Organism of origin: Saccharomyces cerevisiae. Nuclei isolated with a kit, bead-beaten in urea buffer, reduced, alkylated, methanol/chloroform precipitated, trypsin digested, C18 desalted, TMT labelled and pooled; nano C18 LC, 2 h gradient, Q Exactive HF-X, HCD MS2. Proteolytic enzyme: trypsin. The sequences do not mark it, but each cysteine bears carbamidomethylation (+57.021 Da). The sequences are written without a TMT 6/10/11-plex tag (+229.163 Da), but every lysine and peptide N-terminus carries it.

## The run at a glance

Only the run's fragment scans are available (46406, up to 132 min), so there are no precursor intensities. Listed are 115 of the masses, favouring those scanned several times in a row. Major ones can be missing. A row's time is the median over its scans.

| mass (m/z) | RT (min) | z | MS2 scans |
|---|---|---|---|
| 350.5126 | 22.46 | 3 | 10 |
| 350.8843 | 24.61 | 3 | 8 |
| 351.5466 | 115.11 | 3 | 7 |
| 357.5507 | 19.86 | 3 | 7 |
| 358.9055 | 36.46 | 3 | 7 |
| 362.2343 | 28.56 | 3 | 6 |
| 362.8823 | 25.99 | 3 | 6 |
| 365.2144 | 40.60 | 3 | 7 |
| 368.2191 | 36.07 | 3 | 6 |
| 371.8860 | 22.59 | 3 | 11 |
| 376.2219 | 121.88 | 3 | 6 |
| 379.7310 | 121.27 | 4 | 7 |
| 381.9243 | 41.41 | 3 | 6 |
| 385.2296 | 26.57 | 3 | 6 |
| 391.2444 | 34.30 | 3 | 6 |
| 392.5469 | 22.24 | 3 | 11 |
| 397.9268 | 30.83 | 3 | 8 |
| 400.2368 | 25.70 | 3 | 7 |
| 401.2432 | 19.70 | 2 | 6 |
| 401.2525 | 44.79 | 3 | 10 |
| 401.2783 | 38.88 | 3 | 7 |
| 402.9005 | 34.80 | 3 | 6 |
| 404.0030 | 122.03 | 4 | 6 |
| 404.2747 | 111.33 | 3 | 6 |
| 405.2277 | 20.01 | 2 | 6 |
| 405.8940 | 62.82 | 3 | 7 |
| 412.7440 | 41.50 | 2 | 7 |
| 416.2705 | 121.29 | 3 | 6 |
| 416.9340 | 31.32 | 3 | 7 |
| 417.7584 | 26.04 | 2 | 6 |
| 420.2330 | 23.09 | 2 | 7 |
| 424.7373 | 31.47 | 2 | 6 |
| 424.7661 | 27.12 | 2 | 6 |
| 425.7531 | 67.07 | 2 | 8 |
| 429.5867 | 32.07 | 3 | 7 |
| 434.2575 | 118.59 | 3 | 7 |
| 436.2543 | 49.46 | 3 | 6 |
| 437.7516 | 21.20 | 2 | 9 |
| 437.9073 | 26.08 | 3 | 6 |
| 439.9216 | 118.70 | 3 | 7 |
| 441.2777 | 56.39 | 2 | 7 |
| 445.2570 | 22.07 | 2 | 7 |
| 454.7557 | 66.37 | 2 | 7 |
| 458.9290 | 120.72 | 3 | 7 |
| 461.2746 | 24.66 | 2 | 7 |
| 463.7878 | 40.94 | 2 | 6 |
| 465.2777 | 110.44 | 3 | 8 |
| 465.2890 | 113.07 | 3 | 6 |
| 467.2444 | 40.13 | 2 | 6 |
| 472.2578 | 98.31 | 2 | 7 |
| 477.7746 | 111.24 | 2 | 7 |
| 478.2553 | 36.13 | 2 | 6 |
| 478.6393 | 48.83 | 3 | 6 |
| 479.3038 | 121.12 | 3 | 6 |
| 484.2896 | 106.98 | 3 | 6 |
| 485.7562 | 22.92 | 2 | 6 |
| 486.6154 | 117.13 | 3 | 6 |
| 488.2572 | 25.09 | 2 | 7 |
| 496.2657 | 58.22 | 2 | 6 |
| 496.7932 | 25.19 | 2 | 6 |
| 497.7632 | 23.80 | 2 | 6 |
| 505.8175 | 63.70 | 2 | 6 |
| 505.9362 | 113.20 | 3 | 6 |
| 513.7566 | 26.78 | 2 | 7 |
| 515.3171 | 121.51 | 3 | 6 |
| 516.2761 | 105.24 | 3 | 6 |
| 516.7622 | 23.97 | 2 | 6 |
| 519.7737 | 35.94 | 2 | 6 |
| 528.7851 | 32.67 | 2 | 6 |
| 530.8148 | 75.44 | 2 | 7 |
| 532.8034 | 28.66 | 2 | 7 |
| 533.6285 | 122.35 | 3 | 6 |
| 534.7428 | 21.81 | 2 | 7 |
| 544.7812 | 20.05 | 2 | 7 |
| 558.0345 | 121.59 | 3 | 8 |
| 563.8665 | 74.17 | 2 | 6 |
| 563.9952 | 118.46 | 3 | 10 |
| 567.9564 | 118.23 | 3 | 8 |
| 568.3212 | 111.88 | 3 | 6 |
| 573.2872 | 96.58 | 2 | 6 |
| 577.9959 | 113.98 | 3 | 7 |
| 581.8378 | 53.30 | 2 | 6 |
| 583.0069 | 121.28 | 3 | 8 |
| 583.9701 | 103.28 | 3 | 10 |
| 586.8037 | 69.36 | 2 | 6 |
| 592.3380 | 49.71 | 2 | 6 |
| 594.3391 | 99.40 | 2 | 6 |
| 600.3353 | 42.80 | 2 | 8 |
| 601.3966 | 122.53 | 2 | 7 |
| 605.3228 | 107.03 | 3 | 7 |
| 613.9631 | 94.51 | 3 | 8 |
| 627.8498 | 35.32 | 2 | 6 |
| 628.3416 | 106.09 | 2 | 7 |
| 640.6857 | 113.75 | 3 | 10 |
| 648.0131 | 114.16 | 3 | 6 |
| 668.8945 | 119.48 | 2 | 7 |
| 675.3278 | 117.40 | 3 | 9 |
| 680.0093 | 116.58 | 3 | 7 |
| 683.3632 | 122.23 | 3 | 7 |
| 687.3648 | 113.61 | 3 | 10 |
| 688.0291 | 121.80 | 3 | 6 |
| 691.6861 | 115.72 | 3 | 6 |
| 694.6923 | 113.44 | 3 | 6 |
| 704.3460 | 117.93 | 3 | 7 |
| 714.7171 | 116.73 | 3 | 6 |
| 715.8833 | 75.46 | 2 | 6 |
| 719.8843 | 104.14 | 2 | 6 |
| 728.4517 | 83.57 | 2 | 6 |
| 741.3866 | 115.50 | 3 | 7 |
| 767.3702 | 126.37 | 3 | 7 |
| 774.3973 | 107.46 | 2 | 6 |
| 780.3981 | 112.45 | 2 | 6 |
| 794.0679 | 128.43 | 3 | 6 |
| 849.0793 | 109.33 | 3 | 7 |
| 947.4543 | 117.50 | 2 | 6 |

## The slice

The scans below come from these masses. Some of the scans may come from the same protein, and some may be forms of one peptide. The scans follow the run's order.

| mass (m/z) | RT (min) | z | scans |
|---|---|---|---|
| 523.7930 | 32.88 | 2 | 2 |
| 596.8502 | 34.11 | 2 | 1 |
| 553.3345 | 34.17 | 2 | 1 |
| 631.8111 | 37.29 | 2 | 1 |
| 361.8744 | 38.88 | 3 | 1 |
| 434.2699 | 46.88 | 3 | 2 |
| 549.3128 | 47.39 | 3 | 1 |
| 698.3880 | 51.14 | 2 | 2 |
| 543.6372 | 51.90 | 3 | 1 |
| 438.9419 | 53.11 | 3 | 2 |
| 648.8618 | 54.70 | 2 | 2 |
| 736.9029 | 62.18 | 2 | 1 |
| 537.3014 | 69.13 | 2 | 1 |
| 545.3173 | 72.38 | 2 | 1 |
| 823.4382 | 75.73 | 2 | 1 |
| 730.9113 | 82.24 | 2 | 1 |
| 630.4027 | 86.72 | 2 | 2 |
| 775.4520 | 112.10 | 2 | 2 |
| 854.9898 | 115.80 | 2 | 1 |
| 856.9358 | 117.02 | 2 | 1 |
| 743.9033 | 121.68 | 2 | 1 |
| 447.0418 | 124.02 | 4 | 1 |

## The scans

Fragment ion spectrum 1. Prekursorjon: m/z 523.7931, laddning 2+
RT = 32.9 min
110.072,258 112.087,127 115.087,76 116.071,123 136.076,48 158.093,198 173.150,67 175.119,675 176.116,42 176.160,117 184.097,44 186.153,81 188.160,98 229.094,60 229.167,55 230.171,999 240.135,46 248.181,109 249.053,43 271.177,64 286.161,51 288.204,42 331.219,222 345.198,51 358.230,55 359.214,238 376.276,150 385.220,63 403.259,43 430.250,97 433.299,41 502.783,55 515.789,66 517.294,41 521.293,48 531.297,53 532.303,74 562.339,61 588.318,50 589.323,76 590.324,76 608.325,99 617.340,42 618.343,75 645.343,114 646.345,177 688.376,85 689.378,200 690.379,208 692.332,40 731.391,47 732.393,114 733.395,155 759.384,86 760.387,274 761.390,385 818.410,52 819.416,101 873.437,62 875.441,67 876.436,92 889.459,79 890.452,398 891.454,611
Explained peaks:
112.09,imm R-NH3
158.09,y1-NH3
175.12,y1
229.09,int. GGN
230.17,cleaved tag
271.18,y2-NH3
288.20,y2
331.22,a1
359.21,b1
385.22,y3-NH3
430.25,b2
531.30,b3
588.32,b4
617.34,y6
645.34,b5
688.38,y7
731.39,a6
759.38,b6
Call: EATGGNLR
Certainty: very high
Source protein: Long-chain-fatty-acid--CoA ligase 4 (FAA4, P47912)

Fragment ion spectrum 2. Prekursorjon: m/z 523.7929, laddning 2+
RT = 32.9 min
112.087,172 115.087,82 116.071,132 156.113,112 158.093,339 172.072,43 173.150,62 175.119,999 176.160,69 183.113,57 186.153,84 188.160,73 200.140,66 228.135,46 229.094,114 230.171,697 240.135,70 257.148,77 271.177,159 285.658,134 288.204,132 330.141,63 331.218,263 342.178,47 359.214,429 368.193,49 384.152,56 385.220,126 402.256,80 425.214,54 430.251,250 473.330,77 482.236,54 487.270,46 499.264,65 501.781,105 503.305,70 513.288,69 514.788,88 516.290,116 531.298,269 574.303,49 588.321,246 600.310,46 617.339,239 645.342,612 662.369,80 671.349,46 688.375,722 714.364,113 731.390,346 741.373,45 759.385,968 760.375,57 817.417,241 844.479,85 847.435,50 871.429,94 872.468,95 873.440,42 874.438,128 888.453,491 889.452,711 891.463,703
Same precursor as scan 1 and at about the same time. The peaks in common include scan 1's b3, b4, b5, b6, y1, y2, y6 and y7.
Explained peaks:
112.09,imm R-NH3
158.09,y1-NH3
172.07,int. GN
175.12,y1
200.14,int. NL-CO
228.14,int. NL
229.09,int. GGN
230.17,cleaved tag
271.18,y2-NH3
288.20,y2
330.14,int. TGGN
331.22,a1
342.18,int. GGNL
359.21,b1
385.22,y3-NH3
402.26,a2
430.25,b2
499.26,y5-NH3
503.31,a3
513.29,b3-H2O
514.79,p-H2O^2
516.29,y5
531.30,b3
588.32,b4
600.31,y6-NH3
617.34,y6
645.34,b5
671.35,y7-NH3
688.38,y7
731.39,a6
741.37,b6-H2O
759.39,b6
844.48,a7
872.47,b7
Call: EATGGNLR
Certainty: very high
Source protein: Long-chain-fatty-acid--CoA ligase 4 (FAA4, P47912)

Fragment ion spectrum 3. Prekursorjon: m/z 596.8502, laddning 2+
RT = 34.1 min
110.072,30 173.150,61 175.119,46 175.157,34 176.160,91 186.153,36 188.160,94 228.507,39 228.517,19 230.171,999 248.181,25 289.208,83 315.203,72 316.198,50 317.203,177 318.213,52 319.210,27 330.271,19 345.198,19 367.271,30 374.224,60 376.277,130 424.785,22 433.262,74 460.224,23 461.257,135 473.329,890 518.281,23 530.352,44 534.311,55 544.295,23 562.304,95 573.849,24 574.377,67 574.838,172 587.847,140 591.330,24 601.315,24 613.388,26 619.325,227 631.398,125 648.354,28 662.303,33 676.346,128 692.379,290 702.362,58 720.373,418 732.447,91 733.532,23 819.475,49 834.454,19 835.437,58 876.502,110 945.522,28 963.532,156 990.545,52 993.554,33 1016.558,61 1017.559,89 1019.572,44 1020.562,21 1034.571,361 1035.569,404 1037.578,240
Explained peaks:
230.17,cleaved tag
289.21,a1
317.20,b1
374.22,b2
376.28,y1
433.26,a3
461.26,b3
473.33,y2
534.31,a4
544.30,b4-H2O
562.30,b4
574.38,y3
587.85,p-H2O^2
591.33,a5
601.32,b5-H2O
613.39,y4-H2O
619.33,b5
631.40,y4
692.38,a6
702.36,b6-H2O
720.37,b6
732.45,y5
819.48,y6
876.50,y7
Call: SGSTGTPK
Certainty: very high
Source protein: Long-chain-fatty-acid--CoA ligase 4 (FAA4, P47912)

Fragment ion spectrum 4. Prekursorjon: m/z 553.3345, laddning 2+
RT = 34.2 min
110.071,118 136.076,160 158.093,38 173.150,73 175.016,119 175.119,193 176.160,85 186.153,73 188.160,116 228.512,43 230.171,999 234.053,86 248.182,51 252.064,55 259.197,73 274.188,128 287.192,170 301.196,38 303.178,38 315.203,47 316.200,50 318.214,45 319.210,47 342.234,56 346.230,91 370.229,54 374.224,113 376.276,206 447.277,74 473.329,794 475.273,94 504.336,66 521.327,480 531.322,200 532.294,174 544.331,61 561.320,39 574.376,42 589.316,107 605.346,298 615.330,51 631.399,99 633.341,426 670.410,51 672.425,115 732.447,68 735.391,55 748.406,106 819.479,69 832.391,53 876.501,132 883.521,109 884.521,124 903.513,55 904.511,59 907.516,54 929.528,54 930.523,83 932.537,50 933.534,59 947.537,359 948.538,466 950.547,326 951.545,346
Compared with scan 3, the neutral mass is about 87.03 Da lighter. Recurring here: that scan's y1, y2, y3, y4, y5 and y6. Shifted by that mass: scan 3's b2 to 287.19 (b1 here), b3 to 374.22 (b2 here), b4 to 475.27 (b3 here), b5 to 532.29 (b4 here), b6 to 633.34 (b5 here).
Explained peaks:
230.17,cleaved tag
259.20,a1
287.19,b1
316.20,y4^2
346.23,a2
374.22,b2
376.28,y1
447.28,a3
473.33,y2
475.27,b3
532.29,b4
544.33,p-H2O^2
574.38,y3
605.35,a5
615.33,b5-H2O
631.40,y4
633.34,b5
732.45,y5
819.48,y6
Call: GSTGTPK
Certainty: very high
Source protein: Long-chain-fatty-acid--CoA ligase 4 (FAA4, P47912)

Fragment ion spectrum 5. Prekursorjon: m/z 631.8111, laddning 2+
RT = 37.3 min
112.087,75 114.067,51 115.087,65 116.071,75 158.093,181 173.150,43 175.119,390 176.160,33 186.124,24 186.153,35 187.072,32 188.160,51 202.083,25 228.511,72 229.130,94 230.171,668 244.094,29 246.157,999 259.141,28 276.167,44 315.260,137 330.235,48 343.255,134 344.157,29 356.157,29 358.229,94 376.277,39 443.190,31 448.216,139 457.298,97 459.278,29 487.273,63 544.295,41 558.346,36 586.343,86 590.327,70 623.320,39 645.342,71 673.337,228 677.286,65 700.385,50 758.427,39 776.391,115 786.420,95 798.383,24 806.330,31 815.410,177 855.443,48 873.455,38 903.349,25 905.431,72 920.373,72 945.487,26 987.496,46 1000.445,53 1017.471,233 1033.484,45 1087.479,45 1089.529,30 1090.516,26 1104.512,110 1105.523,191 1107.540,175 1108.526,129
Explained peaks:
112.09,imm R-NH3
158.09,y1-NH3
175.12,y1
187.07,int. DA
229.13,y2-NH3
230.17,cleaved tag
244.09,int. NE
246.16,y2
315.26,a1
343.26,b1
344.16,y3-NH3
448.22,y4
457.30,b2
558.35,a3
586.34,b3
677.29,y6
700.39,b4
798.38,b5-NH3
806.33,y7
815.41,b5
903.35,y8-NH3
920.37,y8
1000.45,b7-NH3
1017.47,b7
Call: INENDSDAR
Certainty: very high
Source protein: Essential for maintenance of the cell wall protein 1 (EMW1, P42842)
Apparently also in the isolation window: QEGELSNTR, 2+, precursor 631.83. Ions: y2 276.17, b2 487.27, b3 544.30, y5 590.33, b4 673.34, y7 776.39, b5 786.42, b6 873.46, y8 905.43, b7 987.50

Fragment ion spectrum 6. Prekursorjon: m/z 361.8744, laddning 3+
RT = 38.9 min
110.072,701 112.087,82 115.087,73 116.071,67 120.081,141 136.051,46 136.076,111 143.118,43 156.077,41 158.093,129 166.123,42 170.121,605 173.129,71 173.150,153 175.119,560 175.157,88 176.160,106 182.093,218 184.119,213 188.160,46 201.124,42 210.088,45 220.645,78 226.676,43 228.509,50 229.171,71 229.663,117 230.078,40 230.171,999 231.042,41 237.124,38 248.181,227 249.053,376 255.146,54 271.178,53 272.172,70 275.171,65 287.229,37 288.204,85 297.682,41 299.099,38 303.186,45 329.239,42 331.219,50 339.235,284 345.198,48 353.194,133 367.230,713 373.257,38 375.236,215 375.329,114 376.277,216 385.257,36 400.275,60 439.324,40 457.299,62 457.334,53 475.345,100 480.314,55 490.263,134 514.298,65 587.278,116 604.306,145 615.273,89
Explained peaks:
110.07,imm H
112.09,imm R-NH3
158.09,y1-NH3
175.12,y1
184.12,b1^2
230.17,cleaved tag
237.12,y4-NH3^2
271.18,y2-NH3
288.20,y2
297.68,b3^2
339.24,a1
367.23,b1
375.24,y3
480.31,b2
490.26,y4
587.28,y5-NH3
604.31,y5
Call: HLNDSLR
Certainty: very high
Source protein: Essential for maintenance of the cell wall protein 1 (EMW1, P42842)

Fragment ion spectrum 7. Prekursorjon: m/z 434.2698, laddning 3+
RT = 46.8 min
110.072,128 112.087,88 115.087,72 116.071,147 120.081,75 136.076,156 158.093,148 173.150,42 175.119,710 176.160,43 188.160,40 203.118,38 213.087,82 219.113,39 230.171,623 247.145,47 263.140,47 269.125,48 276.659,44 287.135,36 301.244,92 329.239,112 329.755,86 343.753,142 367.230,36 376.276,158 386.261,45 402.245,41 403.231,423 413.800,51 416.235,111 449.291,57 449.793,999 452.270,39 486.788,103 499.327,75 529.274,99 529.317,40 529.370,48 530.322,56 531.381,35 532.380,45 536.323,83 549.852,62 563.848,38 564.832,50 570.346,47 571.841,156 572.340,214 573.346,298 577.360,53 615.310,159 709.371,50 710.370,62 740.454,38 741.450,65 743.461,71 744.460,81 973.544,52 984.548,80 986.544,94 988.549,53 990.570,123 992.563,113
Explained peaks:
112.09,imm R-NH3
158.09,y1-NH3
175.12,y1
213.09,int. PD
230.17,cleaved tag
287.14,y2-NH3
301.24,a1
329.24,b1
343.75,b2^2
403.23,y3
449.79,b4^2
486.79,y6^2
499.33,b5^2
563.85,b6^2
570.35,int. KPD
615.31,y5
Call: VKPDVER
Certainty: high
Source protein: Long-chain-fatty-acid--CoA ligase 4 (FAA4, P47912)

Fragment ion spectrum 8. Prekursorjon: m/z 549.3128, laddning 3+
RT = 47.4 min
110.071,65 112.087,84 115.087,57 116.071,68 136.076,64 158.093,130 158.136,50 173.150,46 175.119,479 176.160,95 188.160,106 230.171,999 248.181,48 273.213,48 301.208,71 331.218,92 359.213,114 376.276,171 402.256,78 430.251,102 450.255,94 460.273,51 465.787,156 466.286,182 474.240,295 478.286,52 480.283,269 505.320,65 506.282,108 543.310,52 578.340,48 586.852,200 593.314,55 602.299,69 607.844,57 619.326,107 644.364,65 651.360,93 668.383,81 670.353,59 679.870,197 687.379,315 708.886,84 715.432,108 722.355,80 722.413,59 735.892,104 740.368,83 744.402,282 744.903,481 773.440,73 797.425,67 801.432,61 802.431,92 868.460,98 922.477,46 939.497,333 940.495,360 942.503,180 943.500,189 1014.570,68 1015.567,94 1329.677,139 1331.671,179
Explained peaks:
112.09,imm R-NH3
158.09,y1-NH3
175.12,y1
230.17,cleaved tag
331.22,a1
359.21,b1
474.24,b2
480.28,b4^2
543.31,p-H2O^3
578.34,y9-NH3^2
586.85,y9^2
602.30,b3
607.84,b7^2
644.36,y10^2
651.36,b8^2
670.35,y7-NH3
679.87,b9^2
687.38,y7
Call: EDQKPGTSGLR
Certainty: very high
Source protein: Phosphoglucomutase 2 (PGM2, P37012)

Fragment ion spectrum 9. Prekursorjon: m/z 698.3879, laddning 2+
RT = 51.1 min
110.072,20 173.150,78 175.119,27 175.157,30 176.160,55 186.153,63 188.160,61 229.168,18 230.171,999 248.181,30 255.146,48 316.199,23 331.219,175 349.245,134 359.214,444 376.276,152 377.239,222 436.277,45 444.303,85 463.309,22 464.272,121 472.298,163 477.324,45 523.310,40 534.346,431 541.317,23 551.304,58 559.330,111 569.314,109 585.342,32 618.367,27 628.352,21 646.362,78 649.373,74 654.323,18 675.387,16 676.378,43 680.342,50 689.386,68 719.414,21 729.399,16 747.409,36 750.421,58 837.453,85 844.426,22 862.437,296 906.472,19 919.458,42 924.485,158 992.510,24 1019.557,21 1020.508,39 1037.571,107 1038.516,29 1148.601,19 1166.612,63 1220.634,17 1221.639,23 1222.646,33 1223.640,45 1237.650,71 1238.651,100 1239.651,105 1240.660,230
Explained peaks:
230.17,cleaved tag
331.22,a1
359.21,b1
376.28,y1
444.30,a2
472.30,b2
477.32,y2
534.35,y3
541.32,b3-H2O
559.33,b3
618.37,a4
628.35,b4-H2O
646.36,b4
649.37,y4
689.39,p-H2O^2
719.41,a5
729.40,b5-H2O
747.41,b5
750.42,y5
837.45,y6
844.43,b6-H2O
862.44,b6
906.47,y7-H2O
919.46,b7
924.49,y7
992.51,a8
1019.56,y8-H2O
1020.51,b8
1037.57,y8
Call: EISSTDGTK
Certainty: very high
Source protein: 3-hydroxy-3-methylglutaryl-coenzyme A reductase 1 (HMG1, P12683)

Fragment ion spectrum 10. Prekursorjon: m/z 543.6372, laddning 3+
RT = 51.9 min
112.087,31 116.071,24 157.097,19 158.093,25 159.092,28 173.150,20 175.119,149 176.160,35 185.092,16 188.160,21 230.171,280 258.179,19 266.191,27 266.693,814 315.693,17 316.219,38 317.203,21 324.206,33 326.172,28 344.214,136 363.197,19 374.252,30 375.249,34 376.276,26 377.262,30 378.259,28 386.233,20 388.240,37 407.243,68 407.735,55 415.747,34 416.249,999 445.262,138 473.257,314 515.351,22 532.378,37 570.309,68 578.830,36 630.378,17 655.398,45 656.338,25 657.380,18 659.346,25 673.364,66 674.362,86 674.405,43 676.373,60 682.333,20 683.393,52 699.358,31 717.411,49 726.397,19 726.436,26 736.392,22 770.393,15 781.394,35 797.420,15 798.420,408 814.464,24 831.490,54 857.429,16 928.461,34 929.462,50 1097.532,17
Explained peaks:
112.09,imm R-NH3
157.10,int. PS-CO
158.09,y1-NH3
175.12,y1
185.09,int. PS
230.17,cleaved tag
258.18,y2-NH3^2
266.69,y2^2
315.69,y3-NH3^2
316.22,a1
324.21,y3^2
326.17,int. PID
344.21,b1
407.24,y5-H2O^2
407.74,y5-NH3^2
416.25,y5^2
445.26,a2
473.26,b2
515.35,y2-NH3
532.38,y2
570.31,b3
578.83,y8^2
630.38,y3-NH3
655.40,a4
657.38,int. PSDK
683.39,b4
717.41,y4-NH3
781.39,b5-NH3
798.42,b5
814.46,y5-NH3
831.49,y5
1097.53,b8
Call: NEPIDPSDKR
Certainty: very high
Source protein: Long-chain-fatty-acid--CoA ligase 4 (FAA4, P47912)

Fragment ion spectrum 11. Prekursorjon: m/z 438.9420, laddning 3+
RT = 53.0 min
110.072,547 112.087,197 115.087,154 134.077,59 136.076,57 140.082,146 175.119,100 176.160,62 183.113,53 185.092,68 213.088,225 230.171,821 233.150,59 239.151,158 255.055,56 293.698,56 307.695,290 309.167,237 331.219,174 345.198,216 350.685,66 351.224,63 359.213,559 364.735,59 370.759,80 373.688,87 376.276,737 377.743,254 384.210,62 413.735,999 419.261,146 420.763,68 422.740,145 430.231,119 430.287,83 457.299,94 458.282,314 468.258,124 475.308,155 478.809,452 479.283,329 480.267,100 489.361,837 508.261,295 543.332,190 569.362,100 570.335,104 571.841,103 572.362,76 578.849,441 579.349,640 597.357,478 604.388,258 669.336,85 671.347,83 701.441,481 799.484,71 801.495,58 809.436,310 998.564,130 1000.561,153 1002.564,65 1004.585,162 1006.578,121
Explained peaks:
112.09,imm R-NH3
185.09,int. PD-CO
213.09,int. PD
230.17,cleaved tag
307.70,b3^2
331.22,a1
351.22,y4^2
359.21,b1
376.28,y1
413.74,b5^2
420.76,y5-NH3^2
430.29,a2
458.28,b2
468.26,int. VRPD
478.81,y6^2
489.36,y2
597.36,b3-NH3
604.39,y3
701.44,y4
809.44,b5-NH3
Call: EVRPDIK
Certainty: very high
Source protein: Long-chain-fatty-acid--CoA ligase 4 (FAA4, P47912) (or a close relative)

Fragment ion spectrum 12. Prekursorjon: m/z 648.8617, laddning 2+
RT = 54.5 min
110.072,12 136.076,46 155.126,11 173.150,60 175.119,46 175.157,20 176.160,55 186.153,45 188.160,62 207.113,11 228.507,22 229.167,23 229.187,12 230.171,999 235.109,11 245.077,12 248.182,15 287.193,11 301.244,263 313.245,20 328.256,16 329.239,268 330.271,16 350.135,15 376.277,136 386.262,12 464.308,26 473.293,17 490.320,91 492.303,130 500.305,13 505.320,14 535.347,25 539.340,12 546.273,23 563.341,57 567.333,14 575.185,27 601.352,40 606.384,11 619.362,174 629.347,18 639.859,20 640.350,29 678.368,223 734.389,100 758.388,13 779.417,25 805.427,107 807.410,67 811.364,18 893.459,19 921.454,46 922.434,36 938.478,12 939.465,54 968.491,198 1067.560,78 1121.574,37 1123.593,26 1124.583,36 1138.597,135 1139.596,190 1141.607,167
Explained peaks:
136.08,imm Y
207.11,int. YA-CO
230.17,cleaved tag
235.11,int. YA
245.08,int. DE
301.24,a1
329.24,b1
350.14,int. YAD
376.28,y1
464.31,a2
473.29,y2-NH3
490.32,y2
492.30,b2
535.35,a3
563.34,b3
601.35,y3-H2O
619.36,y3
639.86,p-H2O^2
640.35,p-NH3^2
678.37,b4
734.39,y4
779.42,a5
805.43,y5
807.41,b5
893.46,a6
921.45,b6
968.49,y6
Call: VYADENK
Certainty: very high
Source protein: Long-chain-fatty-acid--CoA ligase 4 (FAA4, P47912)

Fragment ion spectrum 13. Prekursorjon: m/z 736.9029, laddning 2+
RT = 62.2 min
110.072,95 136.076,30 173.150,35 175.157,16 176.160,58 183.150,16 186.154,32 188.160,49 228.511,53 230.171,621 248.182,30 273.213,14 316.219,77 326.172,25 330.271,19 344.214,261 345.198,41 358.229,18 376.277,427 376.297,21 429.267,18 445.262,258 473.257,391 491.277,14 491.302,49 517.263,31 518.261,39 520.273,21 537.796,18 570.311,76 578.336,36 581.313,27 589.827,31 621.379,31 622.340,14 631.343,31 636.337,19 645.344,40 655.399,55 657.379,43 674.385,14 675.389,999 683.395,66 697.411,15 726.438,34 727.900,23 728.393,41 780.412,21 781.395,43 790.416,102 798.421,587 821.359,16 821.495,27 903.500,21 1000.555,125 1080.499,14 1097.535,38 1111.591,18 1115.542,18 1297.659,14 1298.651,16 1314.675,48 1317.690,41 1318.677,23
Relative to scan 10, this peptide measures about 156.10 Da lighter. Recurring here: scan 10's b1, b2, b3, b4, b5 and b8. Shifted by that mass: scan 10's y2 to 376.28 (y1 here), y5 to 675.39 (y4 here).
Explained peaks:
230.17,cleaved tag
316.22,a1
326.17,int. PID
344.21,b1
376.28,y1
445.26,a2
473.26,b2
491.30,y2
570.31,b3
578.34,y3
655.40,a4
657.38,y4-H2O
675.39,y4
683.40,b4
727.90,p-H2O^2
728.39,p-NH3^2
780.41,b5-H2O
781.40,b5-NH3
790.42,y5
798.42,b5
903.50,y6
1000.56,y7
1080.50,b8-NH3
1097.54,b8
1111.59,y8-H2O
Call: NEPIDPSDK
Certainty: very high
Source protein: Long-chain-fatty-acid--CoA ligase 4 (FAA4, P47912)

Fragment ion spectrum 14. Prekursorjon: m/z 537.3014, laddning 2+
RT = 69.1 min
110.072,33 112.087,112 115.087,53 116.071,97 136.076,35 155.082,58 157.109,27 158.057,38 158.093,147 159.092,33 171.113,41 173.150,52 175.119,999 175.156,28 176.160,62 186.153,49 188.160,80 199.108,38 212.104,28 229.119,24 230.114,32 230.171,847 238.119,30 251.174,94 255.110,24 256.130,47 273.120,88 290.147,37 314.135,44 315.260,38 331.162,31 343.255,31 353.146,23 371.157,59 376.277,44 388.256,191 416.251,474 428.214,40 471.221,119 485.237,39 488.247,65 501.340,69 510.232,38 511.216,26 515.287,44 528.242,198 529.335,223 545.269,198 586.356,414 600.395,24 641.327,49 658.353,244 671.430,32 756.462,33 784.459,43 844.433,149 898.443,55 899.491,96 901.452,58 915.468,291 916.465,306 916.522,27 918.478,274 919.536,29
Explained peaks:
112.09,imm R-NH3
155.08,int. GP
157.11,y1-H2O
158.09,y1-NH3
159.09,imm W
171.11,int. IG
175.12,y1
199.11,int. PT
230.17,cleaved tag
238.12,int. GPT-H2O
256.13,int. GPT
273.12,y2-NH3
290.15,y2
314.14,int. PTD
371.16,int. GPTD
388.26,a1
416.25,b1
471.22,y4-NH3
488.25,y4
501.34,a2
528.24,y5-NH3
529.34,b2
545.27,y5
586.36,b3
641.33,y6-NH3
658.35,y6
756.46,a5
784.46,b5
899.49,b6
Call: WIGPTDR
Certainty: high
Source protein: Long-chain-fatty-acid--CoA ligase 4 (FAA4, P47912)

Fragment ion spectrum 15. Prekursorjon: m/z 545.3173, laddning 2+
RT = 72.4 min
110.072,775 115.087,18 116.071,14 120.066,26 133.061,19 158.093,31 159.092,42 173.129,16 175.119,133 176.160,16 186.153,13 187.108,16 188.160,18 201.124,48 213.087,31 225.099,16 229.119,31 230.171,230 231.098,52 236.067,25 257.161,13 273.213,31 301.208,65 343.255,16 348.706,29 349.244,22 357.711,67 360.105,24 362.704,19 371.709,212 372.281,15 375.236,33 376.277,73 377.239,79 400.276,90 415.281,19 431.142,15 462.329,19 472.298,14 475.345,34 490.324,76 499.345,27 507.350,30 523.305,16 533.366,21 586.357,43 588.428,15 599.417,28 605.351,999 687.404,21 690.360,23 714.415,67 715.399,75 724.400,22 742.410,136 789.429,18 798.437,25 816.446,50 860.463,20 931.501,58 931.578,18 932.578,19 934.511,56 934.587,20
Explained peaks:
158.09,y1-NH3
159.09,imm W
175.12,y1
230.17,cleaved tag
257.16,y2-NH3
273.21,a1
301.21,b1
372.28,a2
375.24,y3
400.28,b2
586.36,b3
687.40,a4
690.36,y5
715.40,b4
789.43,y6
798.44,b5-H2O
816.45,b5
Call: AVWETVR
Certainty: very high
Source protein: Long-chain-fatty-acid--CoA ligase 4 (FAA4, P47912) (or a close relative)

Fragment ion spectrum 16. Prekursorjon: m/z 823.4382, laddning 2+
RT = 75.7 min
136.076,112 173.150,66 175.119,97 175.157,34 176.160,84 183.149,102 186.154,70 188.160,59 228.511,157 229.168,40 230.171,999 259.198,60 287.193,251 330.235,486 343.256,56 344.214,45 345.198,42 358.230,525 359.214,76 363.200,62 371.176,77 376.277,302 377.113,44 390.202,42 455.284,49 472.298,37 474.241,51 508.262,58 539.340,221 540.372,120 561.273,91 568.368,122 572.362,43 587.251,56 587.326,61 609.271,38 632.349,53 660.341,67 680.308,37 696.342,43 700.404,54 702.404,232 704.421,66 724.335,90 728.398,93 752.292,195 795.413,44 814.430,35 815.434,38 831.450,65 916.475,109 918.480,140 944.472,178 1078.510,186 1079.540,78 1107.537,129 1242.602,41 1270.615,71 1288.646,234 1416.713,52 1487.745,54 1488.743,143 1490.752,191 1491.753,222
Explained peaks:
136.08,imm Y
230.17,cleaved tag
259.20,a1
287.19,b1
330.24,a2
358.23,b2
371.18,int. PIC
376.28,y1
377.11,int. CSE
455.28,b3
539.34,y2
540.37,a4
568.37,b4
587.25,int. PICSE
700.40,a5
702.40,y3
728.40,b5
814.43,p-H2O^2
815.43,b6
831.45,y4
916.48,a7
918.48,y5
944.47,b7
1078.51,y6
1079.54,a8
1107.54,b8
1288.65,y8
Call: GAPICSEYYK
Certainty: very high
Source protein: Long-chain-fatty-acid--CoA ligase 4 (FAA4, P47912)

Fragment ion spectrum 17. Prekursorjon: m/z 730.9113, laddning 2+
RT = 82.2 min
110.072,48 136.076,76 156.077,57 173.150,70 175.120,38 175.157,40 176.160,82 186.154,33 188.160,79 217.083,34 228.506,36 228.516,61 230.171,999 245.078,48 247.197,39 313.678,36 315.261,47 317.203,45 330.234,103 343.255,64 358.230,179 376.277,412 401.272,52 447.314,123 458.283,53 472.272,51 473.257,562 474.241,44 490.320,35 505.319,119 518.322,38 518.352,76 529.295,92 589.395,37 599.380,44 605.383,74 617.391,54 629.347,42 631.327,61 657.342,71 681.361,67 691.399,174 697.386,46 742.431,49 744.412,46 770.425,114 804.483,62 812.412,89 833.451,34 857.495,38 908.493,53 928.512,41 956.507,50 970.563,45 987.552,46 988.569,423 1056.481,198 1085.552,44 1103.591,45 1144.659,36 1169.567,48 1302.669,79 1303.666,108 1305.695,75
Explained peaks:
230.17,cleaved tag
330.23,a1
358.23,b1
376.28,y1
473.26,b2
505.32,y2
629.35,a4
657.34,b4
691.40,y3
742.43,a5
770.43,b5
804.48,y4
928.51,a6
956.51,b6
970.56,y6-H2O
988.57,y6
1085.55,b7
1103.59,y7
Call: QDPSLWEK
Certainty: very high
Source protein: Essential for maintenance of the cell wall protein 1 (EMW1, P42842)

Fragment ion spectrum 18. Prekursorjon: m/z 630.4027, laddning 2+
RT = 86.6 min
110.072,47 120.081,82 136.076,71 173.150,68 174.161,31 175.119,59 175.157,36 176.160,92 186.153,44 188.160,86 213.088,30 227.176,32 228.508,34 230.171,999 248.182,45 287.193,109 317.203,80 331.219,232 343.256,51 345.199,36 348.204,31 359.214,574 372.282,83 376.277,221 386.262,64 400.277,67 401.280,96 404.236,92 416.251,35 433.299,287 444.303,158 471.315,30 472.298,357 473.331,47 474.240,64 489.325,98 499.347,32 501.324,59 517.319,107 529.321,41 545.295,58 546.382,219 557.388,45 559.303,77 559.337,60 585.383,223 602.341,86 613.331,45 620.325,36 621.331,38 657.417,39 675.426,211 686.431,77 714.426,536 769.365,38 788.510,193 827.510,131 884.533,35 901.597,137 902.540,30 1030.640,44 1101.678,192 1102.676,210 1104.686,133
Explained peaks:
227.18,int. II
230.17,cleaved tag
331.22,a1
359.21,b1
376.28,y1
433.30,y2
444.30,a2
472.30,b2
546.38,y3
557.39,a3
585.38,b3
657.42,y4-H2O
675.43,y4
686.43,a4
714.43,b4
788.51,y5
827.51,b5
884.53,b6
901.60,y6
Call: EIIEIGK
Certainty: very high
Source protein: Long-chain-fatty-acid--CoA ligase 4 (FAA4, P47912)

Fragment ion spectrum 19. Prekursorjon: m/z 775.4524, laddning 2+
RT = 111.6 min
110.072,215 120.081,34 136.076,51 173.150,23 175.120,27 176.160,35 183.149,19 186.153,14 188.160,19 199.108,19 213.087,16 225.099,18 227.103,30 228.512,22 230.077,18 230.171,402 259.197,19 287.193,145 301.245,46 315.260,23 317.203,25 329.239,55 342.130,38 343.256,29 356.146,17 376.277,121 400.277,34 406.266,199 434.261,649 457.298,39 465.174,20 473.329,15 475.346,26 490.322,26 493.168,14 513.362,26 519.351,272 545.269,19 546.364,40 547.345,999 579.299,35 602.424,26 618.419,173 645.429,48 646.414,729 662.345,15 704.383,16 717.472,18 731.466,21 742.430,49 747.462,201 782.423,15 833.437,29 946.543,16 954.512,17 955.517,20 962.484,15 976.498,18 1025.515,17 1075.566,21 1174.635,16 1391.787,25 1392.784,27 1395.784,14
Explained peaks:
120.08,imm F
230.17,cleaved tag
301.25,a1
329.24,b1
376.28,y1
457.30,b2
475.35,y2
717.47,y4
833.44,b6
946.54,y7
962.48,b7
1075.57,b8
1174.64,b9
Call: VQFGGDEIVK
Certainty: high
Source protein: Malate dehydrogenase, peroxisomal (MDH3, P32419)

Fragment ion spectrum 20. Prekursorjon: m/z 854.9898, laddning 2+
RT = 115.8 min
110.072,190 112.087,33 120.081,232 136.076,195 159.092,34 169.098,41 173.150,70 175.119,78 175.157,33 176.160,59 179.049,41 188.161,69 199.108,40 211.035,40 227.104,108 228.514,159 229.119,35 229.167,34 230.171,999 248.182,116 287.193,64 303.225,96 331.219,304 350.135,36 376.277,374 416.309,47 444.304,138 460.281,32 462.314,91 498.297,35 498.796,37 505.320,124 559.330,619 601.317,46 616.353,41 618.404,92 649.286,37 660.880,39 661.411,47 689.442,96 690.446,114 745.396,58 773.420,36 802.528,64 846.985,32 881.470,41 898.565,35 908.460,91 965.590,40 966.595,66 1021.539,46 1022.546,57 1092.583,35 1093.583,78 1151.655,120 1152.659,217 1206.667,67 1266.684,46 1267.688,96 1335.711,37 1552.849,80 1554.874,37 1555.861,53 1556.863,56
Explained peaks:
136.08,imm Y
230.17,cleaved tag
303.23,a1
331.22,b1
350.14,int. GEY
376.28,y1
416.31,a2
444.30,b2
505.32,y2
618.40,y3
689.44,y4
802.53,y5
965.59,y6
1151.66,y8
Call: TLNGEYIALEK
Certainty: high
Source protein: Long-chain-fatty-acid--CoA ligase 4 (FAA4, P47912) (or a close relative)

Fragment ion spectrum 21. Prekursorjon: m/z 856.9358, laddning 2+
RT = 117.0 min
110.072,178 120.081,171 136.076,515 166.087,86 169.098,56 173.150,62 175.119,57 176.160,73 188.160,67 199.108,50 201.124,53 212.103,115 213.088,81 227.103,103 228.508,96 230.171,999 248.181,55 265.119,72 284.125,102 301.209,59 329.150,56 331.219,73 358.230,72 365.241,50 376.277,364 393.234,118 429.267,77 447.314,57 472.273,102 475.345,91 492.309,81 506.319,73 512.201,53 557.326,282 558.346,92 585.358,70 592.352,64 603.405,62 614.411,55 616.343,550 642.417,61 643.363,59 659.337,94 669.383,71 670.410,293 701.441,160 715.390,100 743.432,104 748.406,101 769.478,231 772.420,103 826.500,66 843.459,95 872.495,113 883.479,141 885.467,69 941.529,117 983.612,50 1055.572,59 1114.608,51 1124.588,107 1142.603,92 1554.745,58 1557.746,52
Explained peaks:
120.08,imm F
136.08,imm Y
166.09,y1
230.17,cleaved tag
301.21,b1
329.15,y2
429.27,b2
557.33,b3
642.42,a4
670.41,b4
769.48,b5
826.50,b6
941.53,b7
1055.57,b8
1114.61,a9
1124.59,b9-H2O
1142.60,b9
Call: AQQLVGDNSIEYF
Certainty: very high
Source protein: Malate dehydrogenase, peroxisomal (MDH3, P32419)

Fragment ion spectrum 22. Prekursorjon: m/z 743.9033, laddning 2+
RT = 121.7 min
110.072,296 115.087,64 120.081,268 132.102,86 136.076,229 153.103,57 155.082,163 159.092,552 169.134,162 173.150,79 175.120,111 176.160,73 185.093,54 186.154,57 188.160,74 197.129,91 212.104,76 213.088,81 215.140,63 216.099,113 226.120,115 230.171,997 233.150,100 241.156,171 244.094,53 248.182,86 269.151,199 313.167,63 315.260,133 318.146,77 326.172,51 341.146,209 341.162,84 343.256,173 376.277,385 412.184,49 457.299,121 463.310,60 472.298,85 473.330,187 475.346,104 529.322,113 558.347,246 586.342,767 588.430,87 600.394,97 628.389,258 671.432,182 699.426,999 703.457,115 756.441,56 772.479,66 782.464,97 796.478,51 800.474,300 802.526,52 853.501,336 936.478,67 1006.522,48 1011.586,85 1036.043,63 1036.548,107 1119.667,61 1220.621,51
Explained peaks:
132.10,y1
159.09,imm W
215.14,y2-H2O
230.17,cleaved tag
233.15,y2
315.26,a1
341.16,int. PGW
343.26,b1
457.30,b2
558.35,a3
586.34,b3
671.43,a4
699.43,b4
796.48,b5
853.50,b6
Call: INELPGWSQTL
Certainty: very high
Source protein: Long-chain-fatty-acid--CoA ligase 4 (FAA4, P47912)

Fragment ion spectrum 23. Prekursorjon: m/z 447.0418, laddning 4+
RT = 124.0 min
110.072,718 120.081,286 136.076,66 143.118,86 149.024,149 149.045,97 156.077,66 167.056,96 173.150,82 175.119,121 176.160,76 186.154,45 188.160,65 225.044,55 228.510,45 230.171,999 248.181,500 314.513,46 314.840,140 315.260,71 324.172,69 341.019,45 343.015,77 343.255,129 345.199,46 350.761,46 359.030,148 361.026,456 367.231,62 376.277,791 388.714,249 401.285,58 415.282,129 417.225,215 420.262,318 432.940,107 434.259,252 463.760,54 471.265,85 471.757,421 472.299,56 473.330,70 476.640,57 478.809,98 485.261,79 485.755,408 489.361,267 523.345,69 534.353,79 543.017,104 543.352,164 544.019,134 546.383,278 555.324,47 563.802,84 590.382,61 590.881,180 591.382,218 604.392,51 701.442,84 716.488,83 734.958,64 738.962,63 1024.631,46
Compared with scan 11, the neutral mass is about 470.33 Da heavier. Shared peaks include that scan's y1, y2, y3, y4 and y6^2.
Explained peaks:
230.17,cleaved tag
315.26,a1
343.26,b1
350.76,b2^2
376.28,y1
415.28,b3^2
432.94,b7^3
478.81,y6^2
489.36,y2
534.35,b5-NH3^2
604.39,y3
701.44,y4
Call: IKEVRPDIK
Certainty: very high
Source protein: Long-chain-fatty-acid--CoA ligase 4 (FAA4, P47912) (or a close relative)

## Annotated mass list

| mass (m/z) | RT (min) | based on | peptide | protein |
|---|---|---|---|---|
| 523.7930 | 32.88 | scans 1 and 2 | EATGGNLR | FAA4 |
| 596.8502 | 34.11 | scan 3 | SGSTGTPK | FAA4 |
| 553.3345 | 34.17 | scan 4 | GSTGTPK | FAA4 |
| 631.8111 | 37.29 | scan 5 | INENDSDAR | EMW1 |
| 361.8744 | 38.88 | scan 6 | HLNDSLR | EMW1 |
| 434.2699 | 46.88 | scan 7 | VKPDVER | FAA4 |
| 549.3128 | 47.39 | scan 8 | EDQKPGTSGLR | PGM2 |
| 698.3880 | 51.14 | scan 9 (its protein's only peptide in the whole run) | EISSTDGTK | HMG1 (rests on one peptide) |
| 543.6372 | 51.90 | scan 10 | NEPIDPSDKR | FAA4 |
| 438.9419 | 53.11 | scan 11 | EVRPDIK | FAA4 (or a close relative) |
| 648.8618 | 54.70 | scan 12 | VYADENK | FAA4 |
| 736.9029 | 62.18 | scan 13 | NEPIDPSDK | FAA4 |
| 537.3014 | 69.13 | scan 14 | WIGPTDR | FAA4 |
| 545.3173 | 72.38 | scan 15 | AVWETVR | FAA4 (or a close relative) |
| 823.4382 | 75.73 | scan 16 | GAPICSEYYK | FAA4 |
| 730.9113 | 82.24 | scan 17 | QDPSLWEK | EMW1 |
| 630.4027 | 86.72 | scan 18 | EIIEIGK | FAA4 |
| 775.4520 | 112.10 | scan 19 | VQFGGDEIVK | MDH3 |
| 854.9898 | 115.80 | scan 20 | TLNGEYIALEK | FAA4 (or a close relative) |
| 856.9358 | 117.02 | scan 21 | AQQLVGDNSIEYF | MDH3 |
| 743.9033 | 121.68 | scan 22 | INELPGWSQTL | FAA4 |
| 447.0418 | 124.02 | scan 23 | IKEVRPDIK | FAA4 (or a close relative) |

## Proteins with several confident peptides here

- Scans 1, 2, 3, 4, 7, 10, 11, 12, 13, 14, 15, 16, 18, 20, 22 and 23: 15 peptides of Long-chain-fatty-acid--CoA ligase 4 (FAA4, P47912). These scans cover residues 203-212, 228-236, 242-248, 271-278, 301-307, 366-372, 379-389, 417-424, 506-515, 556-566, 582-588 and 682-688 of its 694 residues. 4 of the peptides could also come from a close relative.
- Scans 5, 6 and 17: 3 peptides of Essential for maintenance of the cell wall protein 1 (EMW1, P42842). These scans cover residues 563-571, 581-588 and 625-631 of its 904 residues.
- Scans 19 and 21: 2 peptides of Malate dehydrogenase, peroxisomal (MDH3, P32419). These scans cover residues 216-225 and 277-289 of its 343 residues.